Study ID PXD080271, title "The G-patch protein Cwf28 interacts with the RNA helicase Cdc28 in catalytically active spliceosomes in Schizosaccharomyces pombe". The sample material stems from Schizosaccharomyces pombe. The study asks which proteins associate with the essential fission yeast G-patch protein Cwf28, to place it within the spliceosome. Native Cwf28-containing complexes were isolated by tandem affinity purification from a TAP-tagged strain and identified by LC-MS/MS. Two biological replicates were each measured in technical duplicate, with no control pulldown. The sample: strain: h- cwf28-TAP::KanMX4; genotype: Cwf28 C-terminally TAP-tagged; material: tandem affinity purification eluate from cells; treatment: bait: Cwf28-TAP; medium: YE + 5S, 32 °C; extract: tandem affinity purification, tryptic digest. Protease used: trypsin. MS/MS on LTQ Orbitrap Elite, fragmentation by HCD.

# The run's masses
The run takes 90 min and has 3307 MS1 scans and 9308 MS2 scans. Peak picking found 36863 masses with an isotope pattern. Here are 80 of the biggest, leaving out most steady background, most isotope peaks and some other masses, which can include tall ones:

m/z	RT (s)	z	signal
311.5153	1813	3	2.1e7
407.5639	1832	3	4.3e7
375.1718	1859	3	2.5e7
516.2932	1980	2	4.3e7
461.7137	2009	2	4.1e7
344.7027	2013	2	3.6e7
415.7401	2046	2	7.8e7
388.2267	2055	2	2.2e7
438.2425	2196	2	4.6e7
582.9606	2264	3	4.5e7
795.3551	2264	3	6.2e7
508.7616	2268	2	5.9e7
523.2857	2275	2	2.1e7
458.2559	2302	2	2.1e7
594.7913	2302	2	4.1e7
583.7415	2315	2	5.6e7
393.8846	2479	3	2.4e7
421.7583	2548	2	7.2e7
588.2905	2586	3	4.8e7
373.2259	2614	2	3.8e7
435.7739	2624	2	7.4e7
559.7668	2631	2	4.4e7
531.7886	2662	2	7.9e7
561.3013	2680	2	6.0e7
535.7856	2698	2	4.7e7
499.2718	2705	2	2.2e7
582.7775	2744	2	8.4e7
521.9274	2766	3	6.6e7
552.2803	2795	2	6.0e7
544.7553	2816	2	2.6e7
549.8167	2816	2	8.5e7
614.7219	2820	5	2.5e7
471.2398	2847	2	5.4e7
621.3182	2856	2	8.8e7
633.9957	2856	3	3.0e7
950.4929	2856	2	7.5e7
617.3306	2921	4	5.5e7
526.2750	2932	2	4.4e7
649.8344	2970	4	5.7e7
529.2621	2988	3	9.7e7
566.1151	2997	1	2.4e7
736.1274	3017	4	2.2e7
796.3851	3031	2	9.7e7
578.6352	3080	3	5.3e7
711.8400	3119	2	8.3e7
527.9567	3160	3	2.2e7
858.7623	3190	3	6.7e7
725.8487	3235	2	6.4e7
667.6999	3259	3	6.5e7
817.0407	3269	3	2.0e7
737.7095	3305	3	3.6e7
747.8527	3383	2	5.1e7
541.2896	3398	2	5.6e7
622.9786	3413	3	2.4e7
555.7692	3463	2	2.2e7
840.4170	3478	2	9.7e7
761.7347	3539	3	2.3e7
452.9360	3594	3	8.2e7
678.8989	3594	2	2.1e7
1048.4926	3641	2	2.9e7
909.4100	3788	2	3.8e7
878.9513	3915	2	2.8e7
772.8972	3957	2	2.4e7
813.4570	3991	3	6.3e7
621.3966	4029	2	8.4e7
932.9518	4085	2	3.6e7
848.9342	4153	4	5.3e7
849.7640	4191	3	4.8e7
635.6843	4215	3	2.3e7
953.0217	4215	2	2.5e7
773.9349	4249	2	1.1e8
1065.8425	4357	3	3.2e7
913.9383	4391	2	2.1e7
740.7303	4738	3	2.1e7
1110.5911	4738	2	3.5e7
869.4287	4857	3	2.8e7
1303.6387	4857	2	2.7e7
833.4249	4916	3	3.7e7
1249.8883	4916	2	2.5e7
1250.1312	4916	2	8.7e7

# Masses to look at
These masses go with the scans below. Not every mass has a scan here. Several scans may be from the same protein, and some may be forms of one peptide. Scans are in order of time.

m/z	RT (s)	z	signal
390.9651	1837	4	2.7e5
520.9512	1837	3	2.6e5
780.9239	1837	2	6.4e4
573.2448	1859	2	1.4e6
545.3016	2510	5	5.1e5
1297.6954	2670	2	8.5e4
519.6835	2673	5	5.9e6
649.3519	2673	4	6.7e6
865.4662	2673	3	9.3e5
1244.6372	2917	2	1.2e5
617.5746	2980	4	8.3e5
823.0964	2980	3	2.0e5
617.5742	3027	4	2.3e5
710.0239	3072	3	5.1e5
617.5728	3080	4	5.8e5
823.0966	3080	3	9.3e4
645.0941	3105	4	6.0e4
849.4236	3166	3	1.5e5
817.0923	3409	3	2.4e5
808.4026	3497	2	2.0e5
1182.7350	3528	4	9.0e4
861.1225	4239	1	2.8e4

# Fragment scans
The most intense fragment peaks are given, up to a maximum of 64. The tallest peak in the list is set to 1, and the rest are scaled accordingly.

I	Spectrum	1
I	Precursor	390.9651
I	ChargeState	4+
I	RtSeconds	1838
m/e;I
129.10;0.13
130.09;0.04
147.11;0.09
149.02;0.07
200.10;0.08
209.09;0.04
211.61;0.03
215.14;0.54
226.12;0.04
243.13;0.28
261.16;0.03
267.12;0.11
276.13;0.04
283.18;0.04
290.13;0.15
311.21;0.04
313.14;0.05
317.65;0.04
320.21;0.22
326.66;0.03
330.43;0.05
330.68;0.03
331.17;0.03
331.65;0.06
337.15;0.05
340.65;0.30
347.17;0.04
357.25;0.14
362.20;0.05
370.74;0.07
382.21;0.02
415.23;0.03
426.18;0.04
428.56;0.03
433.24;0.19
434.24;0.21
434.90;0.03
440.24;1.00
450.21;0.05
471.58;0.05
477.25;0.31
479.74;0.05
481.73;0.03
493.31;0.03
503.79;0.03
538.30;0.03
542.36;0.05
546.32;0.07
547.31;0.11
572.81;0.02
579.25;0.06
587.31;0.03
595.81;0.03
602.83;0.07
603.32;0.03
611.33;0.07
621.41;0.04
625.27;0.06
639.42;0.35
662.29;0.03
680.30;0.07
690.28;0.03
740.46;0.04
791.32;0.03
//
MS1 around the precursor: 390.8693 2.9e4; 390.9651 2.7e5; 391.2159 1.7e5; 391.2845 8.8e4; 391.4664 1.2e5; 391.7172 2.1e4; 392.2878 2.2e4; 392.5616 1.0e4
Peaks accounted for: y1-H2O at 129.10, y1-NH3 at 130.09, y1 at 147.11, a2 at 215.14, internal PQ at 226.12, b2 at 243.13, internal PGK at 283.18, y6 2+ at 320.21, y12 4+ at 330.43, y12 4+ iso1 at 330.68, y3 at 357.25, y7 2+ at 370.74, y12 3+ at 440.24, internal PQSH at 450.21, internal PGKPL at 493.31, y9 2+ at 503.79, y10-H2O 2+ at 538.30, y5 at 542.36, y10 2+ at 547.31, internal PQSHE at 579.25, y11 2+ at 611.33, y6 at 639.42, internal PQSHET at 680.30, y7 at 740.46
Interpretation: IEPQSHETPGKPLK (99%)

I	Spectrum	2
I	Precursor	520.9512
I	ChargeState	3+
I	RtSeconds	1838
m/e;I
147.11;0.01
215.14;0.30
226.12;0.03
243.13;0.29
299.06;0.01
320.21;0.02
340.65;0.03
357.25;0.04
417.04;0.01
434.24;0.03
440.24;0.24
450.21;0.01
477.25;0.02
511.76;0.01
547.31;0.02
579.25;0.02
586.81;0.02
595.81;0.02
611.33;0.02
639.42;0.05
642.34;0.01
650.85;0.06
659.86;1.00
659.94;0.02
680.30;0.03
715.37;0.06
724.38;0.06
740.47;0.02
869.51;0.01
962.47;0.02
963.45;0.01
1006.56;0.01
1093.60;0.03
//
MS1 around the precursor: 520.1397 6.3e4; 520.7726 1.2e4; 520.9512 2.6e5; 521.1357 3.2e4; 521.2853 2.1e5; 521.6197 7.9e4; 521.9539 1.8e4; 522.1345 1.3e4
Same neutral mass as scan 1, at another charge and at about the same time. The peaks in common include that scan's y1, y3, y6, y6 2+, y7, y10 2+, y11 2+ and y12 3+.
Peaks accounted for: y1 at 147.11, a2 at 215.14, internal PQ at 226.12, b2 at 243.13, y6 2+ at 320.21, y3 at 357.25, y12 3+ at 440.24, internal PQSH at 450.21, y10 2+ at 547.31, internal PQSHE at 579.25, y11 2+ at 611.33, y6 at 639.42, y12-H2O 2+ at 650.85, y12 2+ at 659.86, internal PQSHET at 680.30, y13-H2O 2+ at 715.37, y13 2+ at 724.38, y7 at 740.47, y8 at 869.51, y9 at 1006.56, y10 at 1093.60
Interpretation: IEPQSHETPGKPLK (99%)

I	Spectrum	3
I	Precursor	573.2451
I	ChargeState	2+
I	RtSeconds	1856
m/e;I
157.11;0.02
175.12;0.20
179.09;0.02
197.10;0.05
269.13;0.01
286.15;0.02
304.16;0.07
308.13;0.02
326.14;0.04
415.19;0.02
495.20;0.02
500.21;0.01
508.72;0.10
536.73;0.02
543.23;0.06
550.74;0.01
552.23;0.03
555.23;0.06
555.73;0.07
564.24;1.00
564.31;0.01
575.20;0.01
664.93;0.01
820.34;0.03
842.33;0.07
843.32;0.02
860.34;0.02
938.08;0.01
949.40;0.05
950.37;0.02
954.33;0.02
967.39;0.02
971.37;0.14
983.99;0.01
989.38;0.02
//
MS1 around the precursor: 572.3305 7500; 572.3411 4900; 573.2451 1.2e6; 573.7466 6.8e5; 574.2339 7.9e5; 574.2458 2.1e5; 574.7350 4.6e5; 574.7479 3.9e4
Peaks accounted for: y1-H2O at 157.11, y1 at 175.12, b2-NH3 at 269.13, b2 at 286.15, y2 at 304.16, b3 at 415.19, y7-NH3 2+ at 500.21, y7 2+ at 508.72, parent-H2O 2+ at 564.24, b6 at 842.33, y6-NH3 at 843.32, y6 at 860.34, b7 at 971.37
Interpretation: EREEFEER plus a sodium ion in place of a proton (+21.982 Da), site not determined (90%)

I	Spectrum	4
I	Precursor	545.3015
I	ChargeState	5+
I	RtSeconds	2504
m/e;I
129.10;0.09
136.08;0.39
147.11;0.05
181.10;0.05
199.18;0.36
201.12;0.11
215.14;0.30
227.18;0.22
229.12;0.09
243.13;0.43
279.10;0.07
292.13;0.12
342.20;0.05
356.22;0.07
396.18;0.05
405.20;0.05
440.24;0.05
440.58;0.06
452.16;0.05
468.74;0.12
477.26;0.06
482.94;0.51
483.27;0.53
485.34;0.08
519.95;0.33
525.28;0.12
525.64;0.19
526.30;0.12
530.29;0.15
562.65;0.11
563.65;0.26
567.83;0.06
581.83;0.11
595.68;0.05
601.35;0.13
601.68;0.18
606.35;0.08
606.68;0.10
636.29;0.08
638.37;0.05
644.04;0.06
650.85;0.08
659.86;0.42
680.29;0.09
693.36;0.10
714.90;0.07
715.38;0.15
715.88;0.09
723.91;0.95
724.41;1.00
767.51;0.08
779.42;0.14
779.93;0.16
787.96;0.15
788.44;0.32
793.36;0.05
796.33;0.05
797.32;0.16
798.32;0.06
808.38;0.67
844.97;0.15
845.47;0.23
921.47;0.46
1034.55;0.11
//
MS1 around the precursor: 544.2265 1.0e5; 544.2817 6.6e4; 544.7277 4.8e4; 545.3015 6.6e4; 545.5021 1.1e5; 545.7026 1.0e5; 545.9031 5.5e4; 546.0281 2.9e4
Peaks accounted for: y1-H2O at 129.10, immonium Y at 136.08, y1 at 147.11, y14 3+ at 525.64, y16 3+ at 606.35, y16 3+ iso1 at 606.68, y17 3+ at 644.04, b6 at 680.29, y14 2+ at 787.96, b7 at 793.36
Interpretation: LNSSYDLLIEPQSHETPGKPLKKK (60%)

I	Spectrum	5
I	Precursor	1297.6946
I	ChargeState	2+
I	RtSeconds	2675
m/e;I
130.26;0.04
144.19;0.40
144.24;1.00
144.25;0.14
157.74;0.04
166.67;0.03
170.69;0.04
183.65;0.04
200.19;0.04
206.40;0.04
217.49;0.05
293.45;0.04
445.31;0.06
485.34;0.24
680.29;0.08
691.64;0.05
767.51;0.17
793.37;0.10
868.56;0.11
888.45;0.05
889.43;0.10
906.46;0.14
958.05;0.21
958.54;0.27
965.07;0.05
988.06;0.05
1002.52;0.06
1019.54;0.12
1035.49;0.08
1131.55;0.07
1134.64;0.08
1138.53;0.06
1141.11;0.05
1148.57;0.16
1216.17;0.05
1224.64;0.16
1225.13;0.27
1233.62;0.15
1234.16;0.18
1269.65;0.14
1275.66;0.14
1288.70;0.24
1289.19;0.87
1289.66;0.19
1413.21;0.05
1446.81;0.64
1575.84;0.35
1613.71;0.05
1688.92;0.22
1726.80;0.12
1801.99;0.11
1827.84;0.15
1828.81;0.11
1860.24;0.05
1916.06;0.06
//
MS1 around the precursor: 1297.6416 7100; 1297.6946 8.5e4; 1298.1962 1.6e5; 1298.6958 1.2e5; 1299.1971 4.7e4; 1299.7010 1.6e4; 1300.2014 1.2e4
Peaks accounted for: y4 at 485.34, b6 at 680.29, y7 at 767.51, b7 at 793.37, y8 at 868.56, b8-H2O at 888.45, b8-NH3 at 889.43, b8 at 906.46, y17 2+ at 958.05, y17 2+ iso1 at 958.54, b9-NH3 at 1002.52, b9 at 1019.54, b10-NH3 at 1131.55, b10 at 1148.57, b22 2+ at 1224.64, b22 2+ iso1 at 1225.13, parent-H2O 2+ at 1288.70, parent-NH3 2+ at 1289.19, y13 at 1446.81, y14 at 1575.84, y15 at 1688.92, b15 at 1726.80, y16 at 1801.99
Interpretation: LNSSYDLLIEPQSHETPGKPLKK (90%)

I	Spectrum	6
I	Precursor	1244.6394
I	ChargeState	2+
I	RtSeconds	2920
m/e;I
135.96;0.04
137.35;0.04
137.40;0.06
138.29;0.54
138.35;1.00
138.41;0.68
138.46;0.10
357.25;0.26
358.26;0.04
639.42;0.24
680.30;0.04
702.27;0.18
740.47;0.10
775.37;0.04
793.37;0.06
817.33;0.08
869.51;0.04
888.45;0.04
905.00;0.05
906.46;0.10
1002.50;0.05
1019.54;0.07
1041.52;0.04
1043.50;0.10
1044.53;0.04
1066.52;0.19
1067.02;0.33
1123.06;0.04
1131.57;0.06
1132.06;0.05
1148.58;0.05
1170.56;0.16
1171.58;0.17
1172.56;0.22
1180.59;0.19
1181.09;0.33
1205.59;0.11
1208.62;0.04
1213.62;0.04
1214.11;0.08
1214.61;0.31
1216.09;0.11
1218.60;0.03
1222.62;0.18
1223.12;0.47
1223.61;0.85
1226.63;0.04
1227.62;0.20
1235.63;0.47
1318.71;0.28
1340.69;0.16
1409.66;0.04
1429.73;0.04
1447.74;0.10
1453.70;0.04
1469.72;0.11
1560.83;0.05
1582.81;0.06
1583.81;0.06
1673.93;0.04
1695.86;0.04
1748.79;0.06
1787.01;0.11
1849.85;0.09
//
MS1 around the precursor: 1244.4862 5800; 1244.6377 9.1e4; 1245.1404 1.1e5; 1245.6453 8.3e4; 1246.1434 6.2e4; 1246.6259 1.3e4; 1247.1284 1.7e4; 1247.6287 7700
Peaks accounted for: y3 at 357.25, y6 at 639.42, internal PQSHET at 680.30, b6 at 702.27, y7 at 740.47, y8 at 869.51, b9 at 1041.52, b19 2+ at 1066.52, b19 2+ iso1 at 1067.02, b10 at 1170.56, b21 2+ at 1171.58, parent-H2O 2+ at 1235.63, y12 at 1318.71, y13-H2O at 1429.73, y13 at 1447.74, y14 at 1560.83, y15 at 1673.93, b15 at 1748.79, y16 at 1787.01, b16 at 1849.85
Interpretation: LNSSYDLLIEPQSHETPGKPLK + a sodium ion in place of a proton (+21.982 Da) (site open) (40%)

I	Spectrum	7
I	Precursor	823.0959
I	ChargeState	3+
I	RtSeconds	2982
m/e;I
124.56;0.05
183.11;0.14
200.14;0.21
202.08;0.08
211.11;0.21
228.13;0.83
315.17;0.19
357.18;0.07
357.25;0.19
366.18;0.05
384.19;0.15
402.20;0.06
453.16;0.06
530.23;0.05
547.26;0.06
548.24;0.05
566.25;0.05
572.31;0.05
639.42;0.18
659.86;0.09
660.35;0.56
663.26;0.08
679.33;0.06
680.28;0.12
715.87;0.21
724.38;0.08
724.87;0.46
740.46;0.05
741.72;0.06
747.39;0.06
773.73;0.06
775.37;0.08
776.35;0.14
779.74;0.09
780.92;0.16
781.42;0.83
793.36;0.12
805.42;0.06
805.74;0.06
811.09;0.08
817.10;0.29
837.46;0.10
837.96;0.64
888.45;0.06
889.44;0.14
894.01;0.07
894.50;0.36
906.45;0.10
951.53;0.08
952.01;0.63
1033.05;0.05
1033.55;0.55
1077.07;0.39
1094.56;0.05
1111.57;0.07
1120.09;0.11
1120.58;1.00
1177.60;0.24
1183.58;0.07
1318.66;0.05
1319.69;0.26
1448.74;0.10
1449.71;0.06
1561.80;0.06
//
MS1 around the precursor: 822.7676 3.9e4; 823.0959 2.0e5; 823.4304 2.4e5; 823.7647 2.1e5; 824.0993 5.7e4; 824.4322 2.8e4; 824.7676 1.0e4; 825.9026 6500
Against scan 5, this peptide measures about 127.11 Da lighter. The peaks in common include that scan's b6, b7 and b8. Shifted by that mass, divided by the ion's charge: that scan's y13 to 1319.69 (y12 here), y14 to 1448.74 (y13 here), y17 2+ to 894.50 (y16 2+ here).
Peaks accounted for: a2 at 200.14, internal NS at 202.08, b2-NH3 at 211.11, b2 at 228.13, b3 at 315.17, y3 at 357.25, b4-H2O at 384.19, b4 at 402.20, internal SSYD at 453.16, b5-H2O at 547.26, b5-NH3 at 548.24, y6 at 639.42, y12 2+ at 660.35, b6-NH3 at 663.26, b6 at 680.28, y13-H2O 2+ at 715.87, y13 2+ at 724.87, y7 at 740.46, y20 3+ at 747.39, b7-H2O at 775.37, b7-NH3 at 776.35, y14 2+ at 781.42, b7 at 793.36, parent-H2O 3+ at 817.10, y15 2+ at 837.96, b8-H2O at 888.45, b8-NH3 at 889.44, y16 2+ at 894.50, b8 at 906.45, y17 2+ at 952.01, y18 2+ at 1033.55, y19 2+ at 1077.07, y20-H2O 2+ at 1111.57, y20 2+ at 1120.58, y21 2+ at 1177.60, y12 at 1319.69, y13 at 1448.74
Interpretation: LNSSYDLLIEPQ[Deamidated]SHETPGKPLK (90%)

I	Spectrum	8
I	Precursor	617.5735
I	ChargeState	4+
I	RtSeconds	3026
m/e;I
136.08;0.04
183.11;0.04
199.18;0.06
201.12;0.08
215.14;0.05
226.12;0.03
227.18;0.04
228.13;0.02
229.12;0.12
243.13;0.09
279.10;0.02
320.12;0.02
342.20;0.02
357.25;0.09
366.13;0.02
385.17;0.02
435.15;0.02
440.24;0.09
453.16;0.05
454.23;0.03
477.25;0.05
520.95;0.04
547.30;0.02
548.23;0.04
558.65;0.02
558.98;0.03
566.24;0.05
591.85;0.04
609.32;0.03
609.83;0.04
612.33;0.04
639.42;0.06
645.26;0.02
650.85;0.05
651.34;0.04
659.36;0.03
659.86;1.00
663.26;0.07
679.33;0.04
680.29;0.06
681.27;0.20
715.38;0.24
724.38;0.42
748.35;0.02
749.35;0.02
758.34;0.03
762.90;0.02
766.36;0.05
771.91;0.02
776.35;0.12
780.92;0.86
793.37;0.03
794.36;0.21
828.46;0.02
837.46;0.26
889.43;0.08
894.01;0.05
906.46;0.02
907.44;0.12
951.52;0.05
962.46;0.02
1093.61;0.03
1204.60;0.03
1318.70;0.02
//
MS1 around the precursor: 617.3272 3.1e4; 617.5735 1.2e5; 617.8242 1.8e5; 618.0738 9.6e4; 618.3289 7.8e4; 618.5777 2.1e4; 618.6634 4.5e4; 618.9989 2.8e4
Against scan 2, the neutral mass is about 906.43 Da heavier. Shared peaks include that scan's y3, y6, y10, y10 2+, y12 2+, y12 3+ and y13 2+.
Peaks accounted for: immonium Y at 136.08, internal LL-CO at 199.18, a2 at 201.12, internal IE-CO at 215.14, internal PQ at 226.12, internal LL at 227.18, b2 at 229.12, internal IE at 243.13, internal YD at 279.10, internal DLL at 342.20, y3 at 357.25, internal SYD at 366.13, b4-H2O at 385.17, y12 3+ at 440.24, internal N[Deamidated]SSY at 453.16, y14 3+ at 520.95, y10 2+ at 547.30, b5-H2O at 548.23, y15 3+ at 558.65, y15 3+ iso1 at 558.98, b5 at 566.24, y6 at 639.42, y12-H2O 2+ at 650.85, y12-NH3 2+ at 651.34, y12 2+ at 659.86, b6-H2O at 663.26, b6 at 681.27, y13-H2O 2+ at 715.38, y13 2+ at 724.38, a7 at 766.36, y14-H2O 2+ at 771.91, b7-H2O at 776.35, y14 2+ at 780.92, b7 at 794.36, y15-H2O 2+ at 828.46, y15 2+ at 837.46, b8-H2O at 889.43, y16 2+ at 894.01, b8 at 907.44, y17 2+ at 951.52, y10 at 1093.61, y12 at 1318.70
Interpretation: LN[Deamidated]SSYDLLIEPQSHETPGKPLK (90%)

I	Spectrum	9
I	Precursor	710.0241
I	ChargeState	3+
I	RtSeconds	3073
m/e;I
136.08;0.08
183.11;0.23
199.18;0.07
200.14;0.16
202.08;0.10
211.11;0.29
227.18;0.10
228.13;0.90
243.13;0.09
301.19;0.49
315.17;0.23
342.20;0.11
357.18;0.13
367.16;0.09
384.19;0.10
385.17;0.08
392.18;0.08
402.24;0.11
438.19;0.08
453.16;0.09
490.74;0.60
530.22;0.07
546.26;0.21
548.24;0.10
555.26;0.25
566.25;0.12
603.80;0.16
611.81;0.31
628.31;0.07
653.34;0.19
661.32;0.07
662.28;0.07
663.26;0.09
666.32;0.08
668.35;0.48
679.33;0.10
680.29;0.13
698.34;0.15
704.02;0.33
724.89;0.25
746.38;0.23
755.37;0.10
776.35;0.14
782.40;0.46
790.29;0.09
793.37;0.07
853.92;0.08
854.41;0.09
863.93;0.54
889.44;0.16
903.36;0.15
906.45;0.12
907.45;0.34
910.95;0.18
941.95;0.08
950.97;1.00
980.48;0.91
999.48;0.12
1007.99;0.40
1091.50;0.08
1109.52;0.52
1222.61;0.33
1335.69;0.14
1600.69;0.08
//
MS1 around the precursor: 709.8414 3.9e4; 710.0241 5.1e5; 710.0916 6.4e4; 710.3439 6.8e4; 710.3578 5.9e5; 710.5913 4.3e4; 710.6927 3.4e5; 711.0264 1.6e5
Compared with scan 5, the neutral mass is about 466.32 Da lighter. The peaks in common include scan 5's b6, b7 and b8. Shifted by that mass: scan 5's y7 to 301.19 (y3 here), y8 to 402.24 (y4 here), y13 to 980.48 (y9 here), y14 to 1109.52 (y10 here), y15 to 1222.61 (y11 here).
Peaks accounted for: immonium Y at 136.08, internal LL-CO at 199.18, a2 at 200.14, internal NS at 202.08, b2-NH3 at 211.11, internal LL at 227.18, b2 at 228.13, internal IE at 243.13, y3 at 301.19, b3 at 315.17, internal DLL at 342.20, b4-H2O at 384.19, b4-NH3 at 385.17, internal YDL at 392.18, y4 at 402.24, internal SSYD at 453.16, y9 2+ at 490.74, y10-H2O 2+ at 546.26, b5-NH3 at 548.24, y10 2+ at 555.26, y11 2+ at 611.81, b6-H2O at 662.28, b6-NH3 at 663.26, b6 at 680.29, parent-H2O 3+ at 704.02, y13 2+ at 724.89, y7 at 755.37, b7-NH3 at 776.35, y14 2+ at 782.40, b7 at 793.37, b8 at 906.45, y16 2+ at 907.45, y17-H2O 2+ at 941.95, y17 2+ at 950.97, y9 at 980.48, y18-NH3 2+ at 999.48, y18 2+ at 1007.99, y10-H2O at 1091.50, y10 at 1109.52, y11 at 1222.61, y12 at 1335.69
Interpretation: LNSSYDLLIEPQSHETPGK (99%)

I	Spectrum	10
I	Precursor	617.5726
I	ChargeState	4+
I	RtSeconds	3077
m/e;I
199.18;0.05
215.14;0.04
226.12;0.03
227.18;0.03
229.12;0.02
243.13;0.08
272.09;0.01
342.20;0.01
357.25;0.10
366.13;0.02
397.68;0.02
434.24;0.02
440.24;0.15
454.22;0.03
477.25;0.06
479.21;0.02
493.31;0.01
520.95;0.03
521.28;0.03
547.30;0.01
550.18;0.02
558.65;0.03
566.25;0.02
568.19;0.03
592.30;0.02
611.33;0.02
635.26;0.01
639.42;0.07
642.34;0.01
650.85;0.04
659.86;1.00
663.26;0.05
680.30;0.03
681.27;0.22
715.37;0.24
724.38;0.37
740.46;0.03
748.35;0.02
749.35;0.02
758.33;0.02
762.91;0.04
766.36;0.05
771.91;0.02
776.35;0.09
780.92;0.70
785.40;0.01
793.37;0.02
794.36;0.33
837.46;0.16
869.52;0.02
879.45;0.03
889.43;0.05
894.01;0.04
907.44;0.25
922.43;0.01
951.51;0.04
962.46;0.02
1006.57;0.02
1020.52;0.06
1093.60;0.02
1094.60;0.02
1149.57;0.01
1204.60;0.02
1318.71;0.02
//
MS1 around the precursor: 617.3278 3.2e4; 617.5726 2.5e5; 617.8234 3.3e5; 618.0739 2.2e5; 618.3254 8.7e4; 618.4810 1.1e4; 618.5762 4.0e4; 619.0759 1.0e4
The same precursor as scan 8. Shared peaks include that scan's y12 3+, y13 2+, y14 2+, y14 3+, y15 2+, y15 3+, y16 2+ and y17 2+.
Peaks accounted for: internal LL-CO at 199.18, internal IE-CO at 215.14, internal PQ at 226.12, internal LL at 227.18, b2 at 229.12, internal IE at 243.13, internal DLL at 342.20, y3 at 357.25, internal SYD at 366.13, y12 3+ at 440.24, internal SYDL at 479.21, y14 3+ at 520.95, y14 3+ iso1 at 521.28, y10 2+ at 547.30, y15 3+ at 558.65, b5 at 566.25, y11 2+ at 611.33, y6 at 639.42, y12-H2O 2+ at 650.85, y12 2+ at 659.86, b6-H2O at 663.26, internal PQSHET at 680.30, b6 at 681.27, y13-H2O 2+ at 715.37, y13 2+ at 724.38, y7 at 740.46, a7 at 766.36, y14-H2O 2+ at 771.91, b7-H2O at 776.35, y14 2+ at 780.92, y21 3+ at 785.40, b7 at 794.36, y15 2+ at 837.46, y8 at 869.52, a8 at 879.45, b8-H2O at 889.43, y16 2+ at 894.01, b8 at 907.44, y17 2+ at 951.51, y9 at 1006.57, b9 at 1020.52, y10 at 1093.60, y10 iso1 at 1094.60, b10 at 1149.57, y12 at 1318.71
Interpretation: LN[Deamidated]SSYDLLIEPQSHETPGKPLK (95%)

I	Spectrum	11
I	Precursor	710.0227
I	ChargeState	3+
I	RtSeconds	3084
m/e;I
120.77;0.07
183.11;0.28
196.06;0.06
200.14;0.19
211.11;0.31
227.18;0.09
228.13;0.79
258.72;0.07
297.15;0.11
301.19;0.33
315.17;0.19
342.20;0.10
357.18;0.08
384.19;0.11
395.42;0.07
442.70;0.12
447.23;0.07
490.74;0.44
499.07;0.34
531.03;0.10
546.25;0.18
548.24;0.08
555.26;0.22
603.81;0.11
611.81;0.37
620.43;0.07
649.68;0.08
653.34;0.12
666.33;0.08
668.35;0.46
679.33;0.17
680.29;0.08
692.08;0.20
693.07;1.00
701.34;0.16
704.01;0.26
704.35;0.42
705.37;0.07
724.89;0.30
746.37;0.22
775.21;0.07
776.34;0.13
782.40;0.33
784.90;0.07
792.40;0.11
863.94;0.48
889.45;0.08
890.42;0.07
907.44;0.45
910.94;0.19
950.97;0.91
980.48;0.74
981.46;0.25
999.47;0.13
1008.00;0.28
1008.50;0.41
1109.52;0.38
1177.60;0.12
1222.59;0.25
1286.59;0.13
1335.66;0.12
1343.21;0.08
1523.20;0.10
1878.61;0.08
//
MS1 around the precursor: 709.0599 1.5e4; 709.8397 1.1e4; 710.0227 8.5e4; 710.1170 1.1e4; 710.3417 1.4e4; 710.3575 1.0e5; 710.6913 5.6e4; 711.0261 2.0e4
Same precursor as scan 9 and at about the same time. Recurring here: that scan's y10 2+, y11, y11 2+, y13 2+, y14 2+, y16 2+, y17 2+ and y18 2+.
Peaks accounted for: a2 at 200.14, b2-NH3 at 211.11, internal LL at 227.18, b2 at 228.13, b3-H2O at 297.15, y3 at 301.19, b3 at 315.17, b4-H2O at 384.19, y9 2+ at 490.74, y10-H2O 2+ at 546.25, b5-NH3 at 548.24, y10 2+ at 555.26, y11 2+ at 611.81, y12 2+ at 668.35, b6 at 680.29, parent-H2O 3+ at 704.01, parent-NH3 3+ at 704.35, y13 2+ at 724.89, b7-NH3 at 776.34, y14 2+ at 782.40, y15 2+ at 863.94, y16 2+ at 907.44, y17 2+ at 950.97, y9 at 980.48, y18-NH3 2+ at 999.47, y18 2+ at 1008.00, y18 2+ iso1 at 1008.50, y10 at 1109.52, y11 at 1222.59
Interpretation: LNSSYDLLIEPQSHETPGK (99%)

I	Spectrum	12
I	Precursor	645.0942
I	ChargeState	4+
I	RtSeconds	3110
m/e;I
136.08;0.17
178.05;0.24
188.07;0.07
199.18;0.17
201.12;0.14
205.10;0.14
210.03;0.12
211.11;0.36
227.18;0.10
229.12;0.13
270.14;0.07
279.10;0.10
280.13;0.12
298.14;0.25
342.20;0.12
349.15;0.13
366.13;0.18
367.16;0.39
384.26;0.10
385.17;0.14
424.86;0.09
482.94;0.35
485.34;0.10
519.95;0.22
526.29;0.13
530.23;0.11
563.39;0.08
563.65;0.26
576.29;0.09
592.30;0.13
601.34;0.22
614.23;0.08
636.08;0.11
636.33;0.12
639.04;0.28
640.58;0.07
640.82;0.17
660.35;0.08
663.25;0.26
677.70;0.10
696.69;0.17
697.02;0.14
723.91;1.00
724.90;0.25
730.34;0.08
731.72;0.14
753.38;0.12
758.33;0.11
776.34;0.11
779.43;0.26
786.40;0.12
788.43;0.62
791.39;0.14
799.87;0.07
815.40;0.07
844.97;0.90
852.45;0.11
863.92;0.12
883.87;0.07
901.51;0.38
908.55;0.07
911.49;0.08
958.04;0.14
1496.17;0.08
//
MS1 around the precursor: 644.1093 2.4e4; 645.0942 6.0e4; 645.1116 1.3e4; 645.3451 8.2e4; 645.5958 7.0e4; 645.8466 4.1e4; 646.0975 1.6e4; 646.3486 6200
Peaks accounted for: immonium Y at 136.08, internal LL-CO at 199.18, internal DL-CO at 201.12, b2 at 211.11, internal LL at 227.18, internal DL at 229.12, a3 at 270.14, internal YD at 279.10, b3-H2O at 280.13, b3 at 298.14, internal DLL at 342.20, internal SYD at 366.13, b4-H2O at 367.16, y7 2+ at 384.26, b4 at 385.17, y13 3+ at 482.94, y4 at 485.34, b5-H2O at 530.23, y15 3+ at 563.65, y16 3+ at 601.34, y17 3+ at 639.04, b6 at 663.25, y13 2+ at 723.91, y19 3+ at 731.72, b7-H2O at 758.33, b7 at 776.34, y14-H2O 2+ at 779.43, y14 2+ at 788.43, y15 2+ at 844.97, y16 2+ at 901.51, y17 2+ at 958.04
Interpretation: LN[Ammonia-loss]SSYDLLIEPQSHETPGKPLKK (40%)

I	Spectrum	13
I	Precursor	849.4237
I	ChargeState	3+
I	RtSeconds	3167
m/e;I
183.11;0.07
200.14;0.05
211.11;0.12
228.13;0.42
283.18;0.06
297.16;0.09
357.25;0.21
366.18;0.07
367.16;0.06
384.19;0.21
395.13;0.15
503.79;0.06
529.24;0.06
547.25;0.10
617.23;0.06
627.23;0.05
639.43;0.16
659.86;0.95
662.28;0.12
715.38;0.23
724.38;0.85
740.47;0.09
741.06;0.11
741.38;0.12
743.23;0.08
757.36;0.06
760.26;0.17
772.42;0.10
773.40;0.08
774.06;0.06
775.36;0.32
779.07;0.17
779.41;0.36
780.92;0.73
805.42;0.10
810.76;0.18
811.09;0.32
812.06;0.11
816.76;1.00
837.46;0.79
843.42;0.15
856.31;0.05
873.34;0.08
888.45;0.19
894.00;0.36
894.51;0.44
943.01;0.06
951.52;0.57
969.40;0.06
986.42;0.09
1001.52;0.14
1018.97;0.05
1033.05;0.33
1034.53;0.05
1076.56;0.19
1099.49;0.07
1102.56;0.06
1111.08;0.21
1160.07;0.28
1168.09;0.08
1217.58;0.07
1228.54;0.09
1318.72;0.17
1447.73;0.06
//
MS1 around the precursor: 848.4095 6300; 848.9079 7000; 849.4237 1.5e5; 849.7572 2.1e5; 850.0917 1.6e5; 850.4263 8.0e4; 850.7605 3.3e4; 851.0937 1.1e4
Compared with scan 7, this peptide measures about 78.98 Da heavier. The peaks in common include that scan's b2, y3, y6 and y7. Moved by the same mass, divided by the ion's charge: scan 7's y20 2+ to 1160.07.
Peaks accounted for: a2 at 200.14, b2-NH3 at 211.11, b2 at 228.13, internal PGK at 283.18, b3-H3PO4 at 297.16, y3 at 357.25, b4-H3PO4 at 384.19, b3 at 395.13, y9 2+ at 503.79, b5-H3PO4 at 547.25, b5-H2O at 627.23, y6 at 639.43, y12 2+ at 659.86, b6-H3PO4 at 662.28, y13-H2O 2+ at 715.38, y13 2+ at 724.38, y7 at 740.47, b6-NH3 at 743.23, b6 at 760.26, y14-NH3 2+ at 772.42, b7-H3PO4 at 775.36, y14 2+ at 780.92, parent-H3PO4 3+ at 816.76, y15 2+ at 837.46, parent-H2O 3+ at 843.42, b7-NH3 at 856.31, b7 at 873.34, b8-H3PO4 at 888.45, y16 2+ at 894.00, y16 2+ iso1 at 894.51, y17-NH3 2+ at 943.01, y17 2+ at 951.52, b8-NH3 at 969.40, b8 at 986.42, b9-H3PO4 at 1001.52, y18 2+ at 1033.05, y19 2+ at 1076.56, b9 at 1099.49, y20-H3PO4 2+ at 1111.08, y20 2+ at 1160.07, y21-H3PO4 2+ at 1168.09, b10 at 1228.54, y12 at 1318.72, y13 at 1447.73
Interpretation: LNS[Phospho]SYDLLIEPQSHETPGKPLK (95%)

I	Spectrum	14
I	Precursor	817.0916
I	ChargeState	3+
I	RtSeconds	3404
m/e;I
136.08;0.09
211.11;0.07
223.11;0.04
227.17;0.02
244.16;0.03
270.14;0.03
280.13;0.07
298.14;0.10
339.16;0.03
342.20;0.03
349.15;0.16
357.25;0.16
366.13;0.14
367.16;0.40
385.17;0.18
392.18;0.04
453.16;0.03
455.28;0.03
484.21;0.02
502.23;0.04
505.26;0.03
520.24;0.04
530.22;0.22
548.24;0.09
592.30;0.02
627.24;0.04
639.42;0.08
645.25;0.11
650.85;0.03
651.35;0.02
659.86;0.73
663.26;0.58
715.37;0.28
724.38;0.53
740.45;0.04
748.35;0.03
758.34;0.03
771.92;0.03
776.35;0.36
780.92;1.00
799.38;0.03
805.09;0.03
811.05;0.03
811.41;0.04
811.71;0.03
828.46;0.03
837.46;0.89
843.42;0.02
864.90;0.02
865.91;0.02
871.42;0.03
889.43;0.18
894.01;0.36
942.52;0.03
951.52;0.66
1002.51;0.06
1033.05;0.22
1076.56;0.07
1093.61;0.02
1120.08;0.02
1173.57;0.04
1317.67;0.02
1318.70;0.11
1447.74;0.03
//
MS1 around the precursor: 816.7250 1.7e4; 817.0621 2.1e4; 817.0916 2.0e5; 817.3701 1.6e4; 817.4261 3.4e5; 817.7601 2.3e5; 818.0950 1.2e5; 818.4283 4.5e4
Relative to scan 10, this peptide measures about 18.01 Da lighter. Recurring here: that scan's y10, y12, y12 2+, y13 2+, y14 2+, y15 2+, y16 2+ and y17 2+. Moved by the same mass: scan 10's b2 to 211.11, b5 to 548.24, b6 to 663.26, b7 to 776.35, b8 to 889.43.
Peaks accounted for: immonium Y at 136.08, b2 at 211.11, internal LL at 227.17, a3 at 270.14, b3-H2O at 280.13, b3 at 298.14, internal DLL at 342.20, y3 at 357.25, internal SYD at 366.13, b4-H2O at 367.16, b4 at 385.17, internal YDL at 392.18, internal SSYD at 453.16, internal DLLI at 455.28, internal YDLL at 505.26, b5-H2O at 530.22, b5 at 548.24, y6 at 639.42, b6-H2O at 645.25, y12-H2O 2+ at 650.85, y12-NH3 2+ at 651.35, y12 2+ at 659.86, b6 at 663.26, y13-H2O 2+ at 715.37, y13 2+ at 724.38, a7 at 748.35, b7-H2O at 758.34, y14-H2O 2+ at 771.92, b7 at 776.35, y14 2+ at 780.92, parent-NH3 3+ at 811.41, y15-H2O 2+ at 828.46, y15 2+ at 837.46, b8-H2O at 871.42, b8 at 889.43, y16 2+ at 894.01, y17-H2O 2+ at 942.52, y17 2+ at 951.52, b9 at 1002.51, y18 2+ at 1033.05, y19 2+ at 1076.56, y10 at 1093.61, y20 2+ at 1120.08, y12 at 1318.70, y13 at 1447.74
Interpretation: LN[Ammonia-loss]SSYDLLIEPQSHETPGKPLK (75%)

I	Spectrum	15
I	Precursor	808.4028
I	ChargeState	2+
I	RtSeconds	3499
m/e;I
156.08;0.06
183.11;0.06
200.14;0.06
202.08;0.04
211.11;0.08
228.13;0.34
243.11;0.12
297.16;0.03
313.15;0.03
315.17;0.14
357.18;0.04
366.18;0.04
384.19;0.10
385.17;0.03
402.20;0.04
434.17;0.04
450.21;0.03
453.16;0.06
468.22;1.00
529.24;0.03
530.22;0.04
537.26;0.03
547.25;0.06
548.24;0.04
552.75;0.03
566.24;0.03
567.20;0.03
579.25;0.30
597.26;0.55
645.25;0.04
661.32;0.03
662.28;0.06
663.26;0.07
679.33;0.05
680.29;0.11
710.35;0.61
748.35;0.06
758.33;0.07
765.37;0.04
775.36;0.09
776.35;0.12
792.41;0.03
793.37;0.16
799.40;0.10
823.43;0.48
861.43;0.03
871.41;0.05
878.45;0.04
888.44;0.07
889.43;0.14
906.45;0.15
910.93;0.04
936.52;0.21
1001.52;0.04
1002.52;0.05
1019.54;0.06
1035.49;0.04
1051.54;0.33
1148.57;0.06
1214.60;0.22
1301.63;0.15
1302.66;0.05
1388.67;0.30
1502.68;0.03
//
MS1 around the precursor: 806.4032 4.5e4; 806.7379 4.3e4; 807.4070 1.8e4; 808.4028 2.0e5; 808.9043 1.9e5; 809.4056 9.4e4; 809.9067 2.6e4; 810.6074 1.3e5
Against scan 11, this peptide measures about 512.26 Da lighter. Recurring here: scan 11's b2, b3 and b6. Shifted by that mass: that scan's y9 to 468.22 (y4 here), y10 to 597.26 (y5 here), y11 to 710.35 (y6 here).
Peaks accounted for: y1 at 156.08, a2 at 200.14, internal NS at 202.08, b2-NH3 at 211.11, b2 at 228.13, y2 at 243.11, b3-H2O at 297.16, internal PQS at 313.15, b3 at 315.17, b4-H2O at 384.19, b4-NH3 at 385.17, b4 at 402.20, y4-H2O at 450.21, internal SSYD at 453.16, y4 at 468.22, b5-H2O at 547.25, b5-NH3 at 548.24, y5-H2O at 579.25, y5 at 597.26, b6-H2O at 662.28, b6-NH3 at 663.26, b6 at 680.29, y6 at 710.35, b7-H2O at 775.36, b7-NH3 at 776.35, b7 at 793.37, parent-H2O 2+ at 799.40, y7 at 823.43, b8-H2O at 888.44, b8-NH3 at 889.43, b8 at 906.45, y8 at 936.52, b9-H2O at 1001.52, b9-NH3 at 1002.52, b9 at 1019.54, y9 at 1051.54, y10 at 1214.60, y11 at 1301.63, y12 at 1388.67
Interpretation: LNSSYDLLIEPQSH (99%)

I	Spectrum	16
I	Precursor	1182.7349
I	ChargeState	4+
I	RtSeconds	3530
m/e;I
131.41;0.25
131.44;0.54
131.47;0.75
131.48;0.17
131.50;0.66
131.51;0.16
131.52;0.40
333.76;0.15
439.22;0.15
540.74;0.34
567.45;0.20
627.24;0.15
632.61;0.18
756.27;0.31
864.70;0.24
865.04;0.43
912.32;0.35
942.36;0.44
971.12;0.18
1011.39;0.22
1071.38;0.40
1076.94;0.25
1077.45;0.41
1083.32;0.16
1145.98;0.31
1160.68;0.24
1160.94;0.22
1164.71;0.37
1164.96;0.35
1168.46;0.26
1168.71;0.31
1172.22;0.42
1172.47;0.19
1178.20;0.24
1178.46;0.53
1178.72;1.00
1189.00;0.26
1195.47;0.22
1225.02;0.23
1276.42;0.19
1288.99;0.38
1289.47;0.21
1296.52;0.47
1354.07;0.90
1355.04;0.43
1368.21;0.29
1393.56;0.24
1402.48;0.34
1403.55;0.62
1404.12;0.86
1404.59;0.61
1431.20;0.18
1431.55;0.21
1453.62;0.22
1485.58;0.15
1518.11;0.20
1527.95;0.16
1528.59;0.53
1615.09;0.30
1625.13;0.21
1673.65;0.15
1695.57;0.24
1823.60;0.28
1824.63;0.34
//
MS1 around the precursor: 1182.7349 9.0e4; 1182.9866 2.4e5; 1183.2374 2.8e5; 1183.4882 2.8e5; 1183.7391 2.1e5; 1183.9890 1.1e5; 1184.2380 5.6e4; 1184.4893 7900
Peaks accounted for: y3 at 439.22, y8 2+ at 540.74, b5 at 627.24, b6 at 756.27, y23 3+ at 864.70, y23 3+ iso1 at 865.04, b14 2+ at 912.32, b7 at 942.36, b16 2+ at 1011.39, b8 at 1071.38, y18 2+ at 1076.94, y18 2+ iso1 at 1077.45, parent-H2O 4+ at 1178.20, b31 3+ at 1178.46, y20 2+ at 1189.00, y9 at 1195.47, y10 at 1296.52, y24 2+ at 1354.07, b24 2+ at 1393.56, b11 at 1402.48, b39 3+ at 1527.95, b28-NH3 2+ at 1615.09, b14 at 1823.60
Interpretation: [Gln->pyro-Glu]-QRDEDEWESDEYEEVVDGSASHPIEEDSVSTDFQNHDYEK (90%)

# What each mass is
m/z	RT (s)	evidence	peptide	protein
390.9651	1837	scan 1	IEPQSHETPGKPLK	cdc28
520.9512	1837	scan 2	IEPQSHETPGKPLK	cdc28
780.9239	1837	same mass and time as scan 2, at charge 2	IEPQSHETPGKPLK	cdc28
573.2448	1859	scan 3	EREEFEER with a sodium ion in place of a proton (+21.982 Da); the site is not settled	cdc28
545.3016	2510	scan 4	LNSSYDLLIEPQSHETPGKPLKKK (uncertain)	cdc28, if the peptide is right
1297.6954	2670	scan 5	LNSSYDLLIEPQSHETPGKPLKK	cdc28
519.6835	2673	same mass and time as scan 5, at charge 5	LNSSYDLLIEPQSHETPGKPLKK	cdc28
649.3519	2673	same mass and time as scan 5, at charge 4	LNSSYDLLIEPQSHETPGKPLKK	cdc28
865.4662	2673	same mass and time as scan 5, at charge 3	LNSSYDLLIEPQSHETPGKPLKK	cdc28
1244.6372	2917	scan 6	LNSSYDLLIEPQSHETPGKPLK plus a sodium ion in place of a proton (+21.982 Da), site not determined (only a guess)	cdc28, if the peptide is right
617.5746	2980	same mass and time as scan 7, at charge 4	LNSSYDLLIEPQ[Deamidated]SHETPGKPLK	cdc28
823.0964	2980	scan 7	LNSSYDLLIEPQ[Deamidated]SHETPGKPLK	cdc28
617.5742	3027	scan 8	LN[Deamidated]SSYDLLIEPQSHETPGKPLK	cdc28
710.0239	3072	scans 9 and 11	LNSSYDLLIEPQSHETPGK	cdc28
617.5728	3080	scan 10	LN[Deamidated]SSYDLLIEPQSHETPGKPLK	cdc28
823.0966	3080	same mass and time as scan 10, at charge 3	LN[Deamidated]SSYDLLIEPQSHETPGKPLK	cdc28
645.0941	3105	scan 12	LN[Ammonia-loss]SSYDLLIEPQSHETPGKPLKK (only a guess)	cdc28, if the peptide is right
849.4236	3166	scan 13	LNS[Phospho]SYDLLIEPQSHETPGKPLK	cdc28
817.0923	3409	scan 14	LN[Ammonia-loss]SSYDLLIEPQSHETPGKPLK (uncertain)	cdc28, if the peptide is right
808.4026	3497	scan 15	LNSSYDLLIEPQSH	cdc28
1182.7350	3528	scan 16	[Gln->pyro-Glu]-QRDEDEWESDEYEEVVDGSASHPIEEDSVSTDFQNHDYEK	cdc28
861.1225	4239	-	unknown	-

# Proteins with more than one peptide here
- Scans 1, 2, 3, 5, 7, 8, 9, 10, 11, 13, 15 and 16: 7 peptides of Pre-mRNA-splicing factor ATP-dependent RNA helicase-like protein cdc28 (cdc28, Q10752). These scans cover residues 93-115, 130-169 and 183-190 of its 1055 residues. Scans 4, 6, 12 and 14 may belong here too.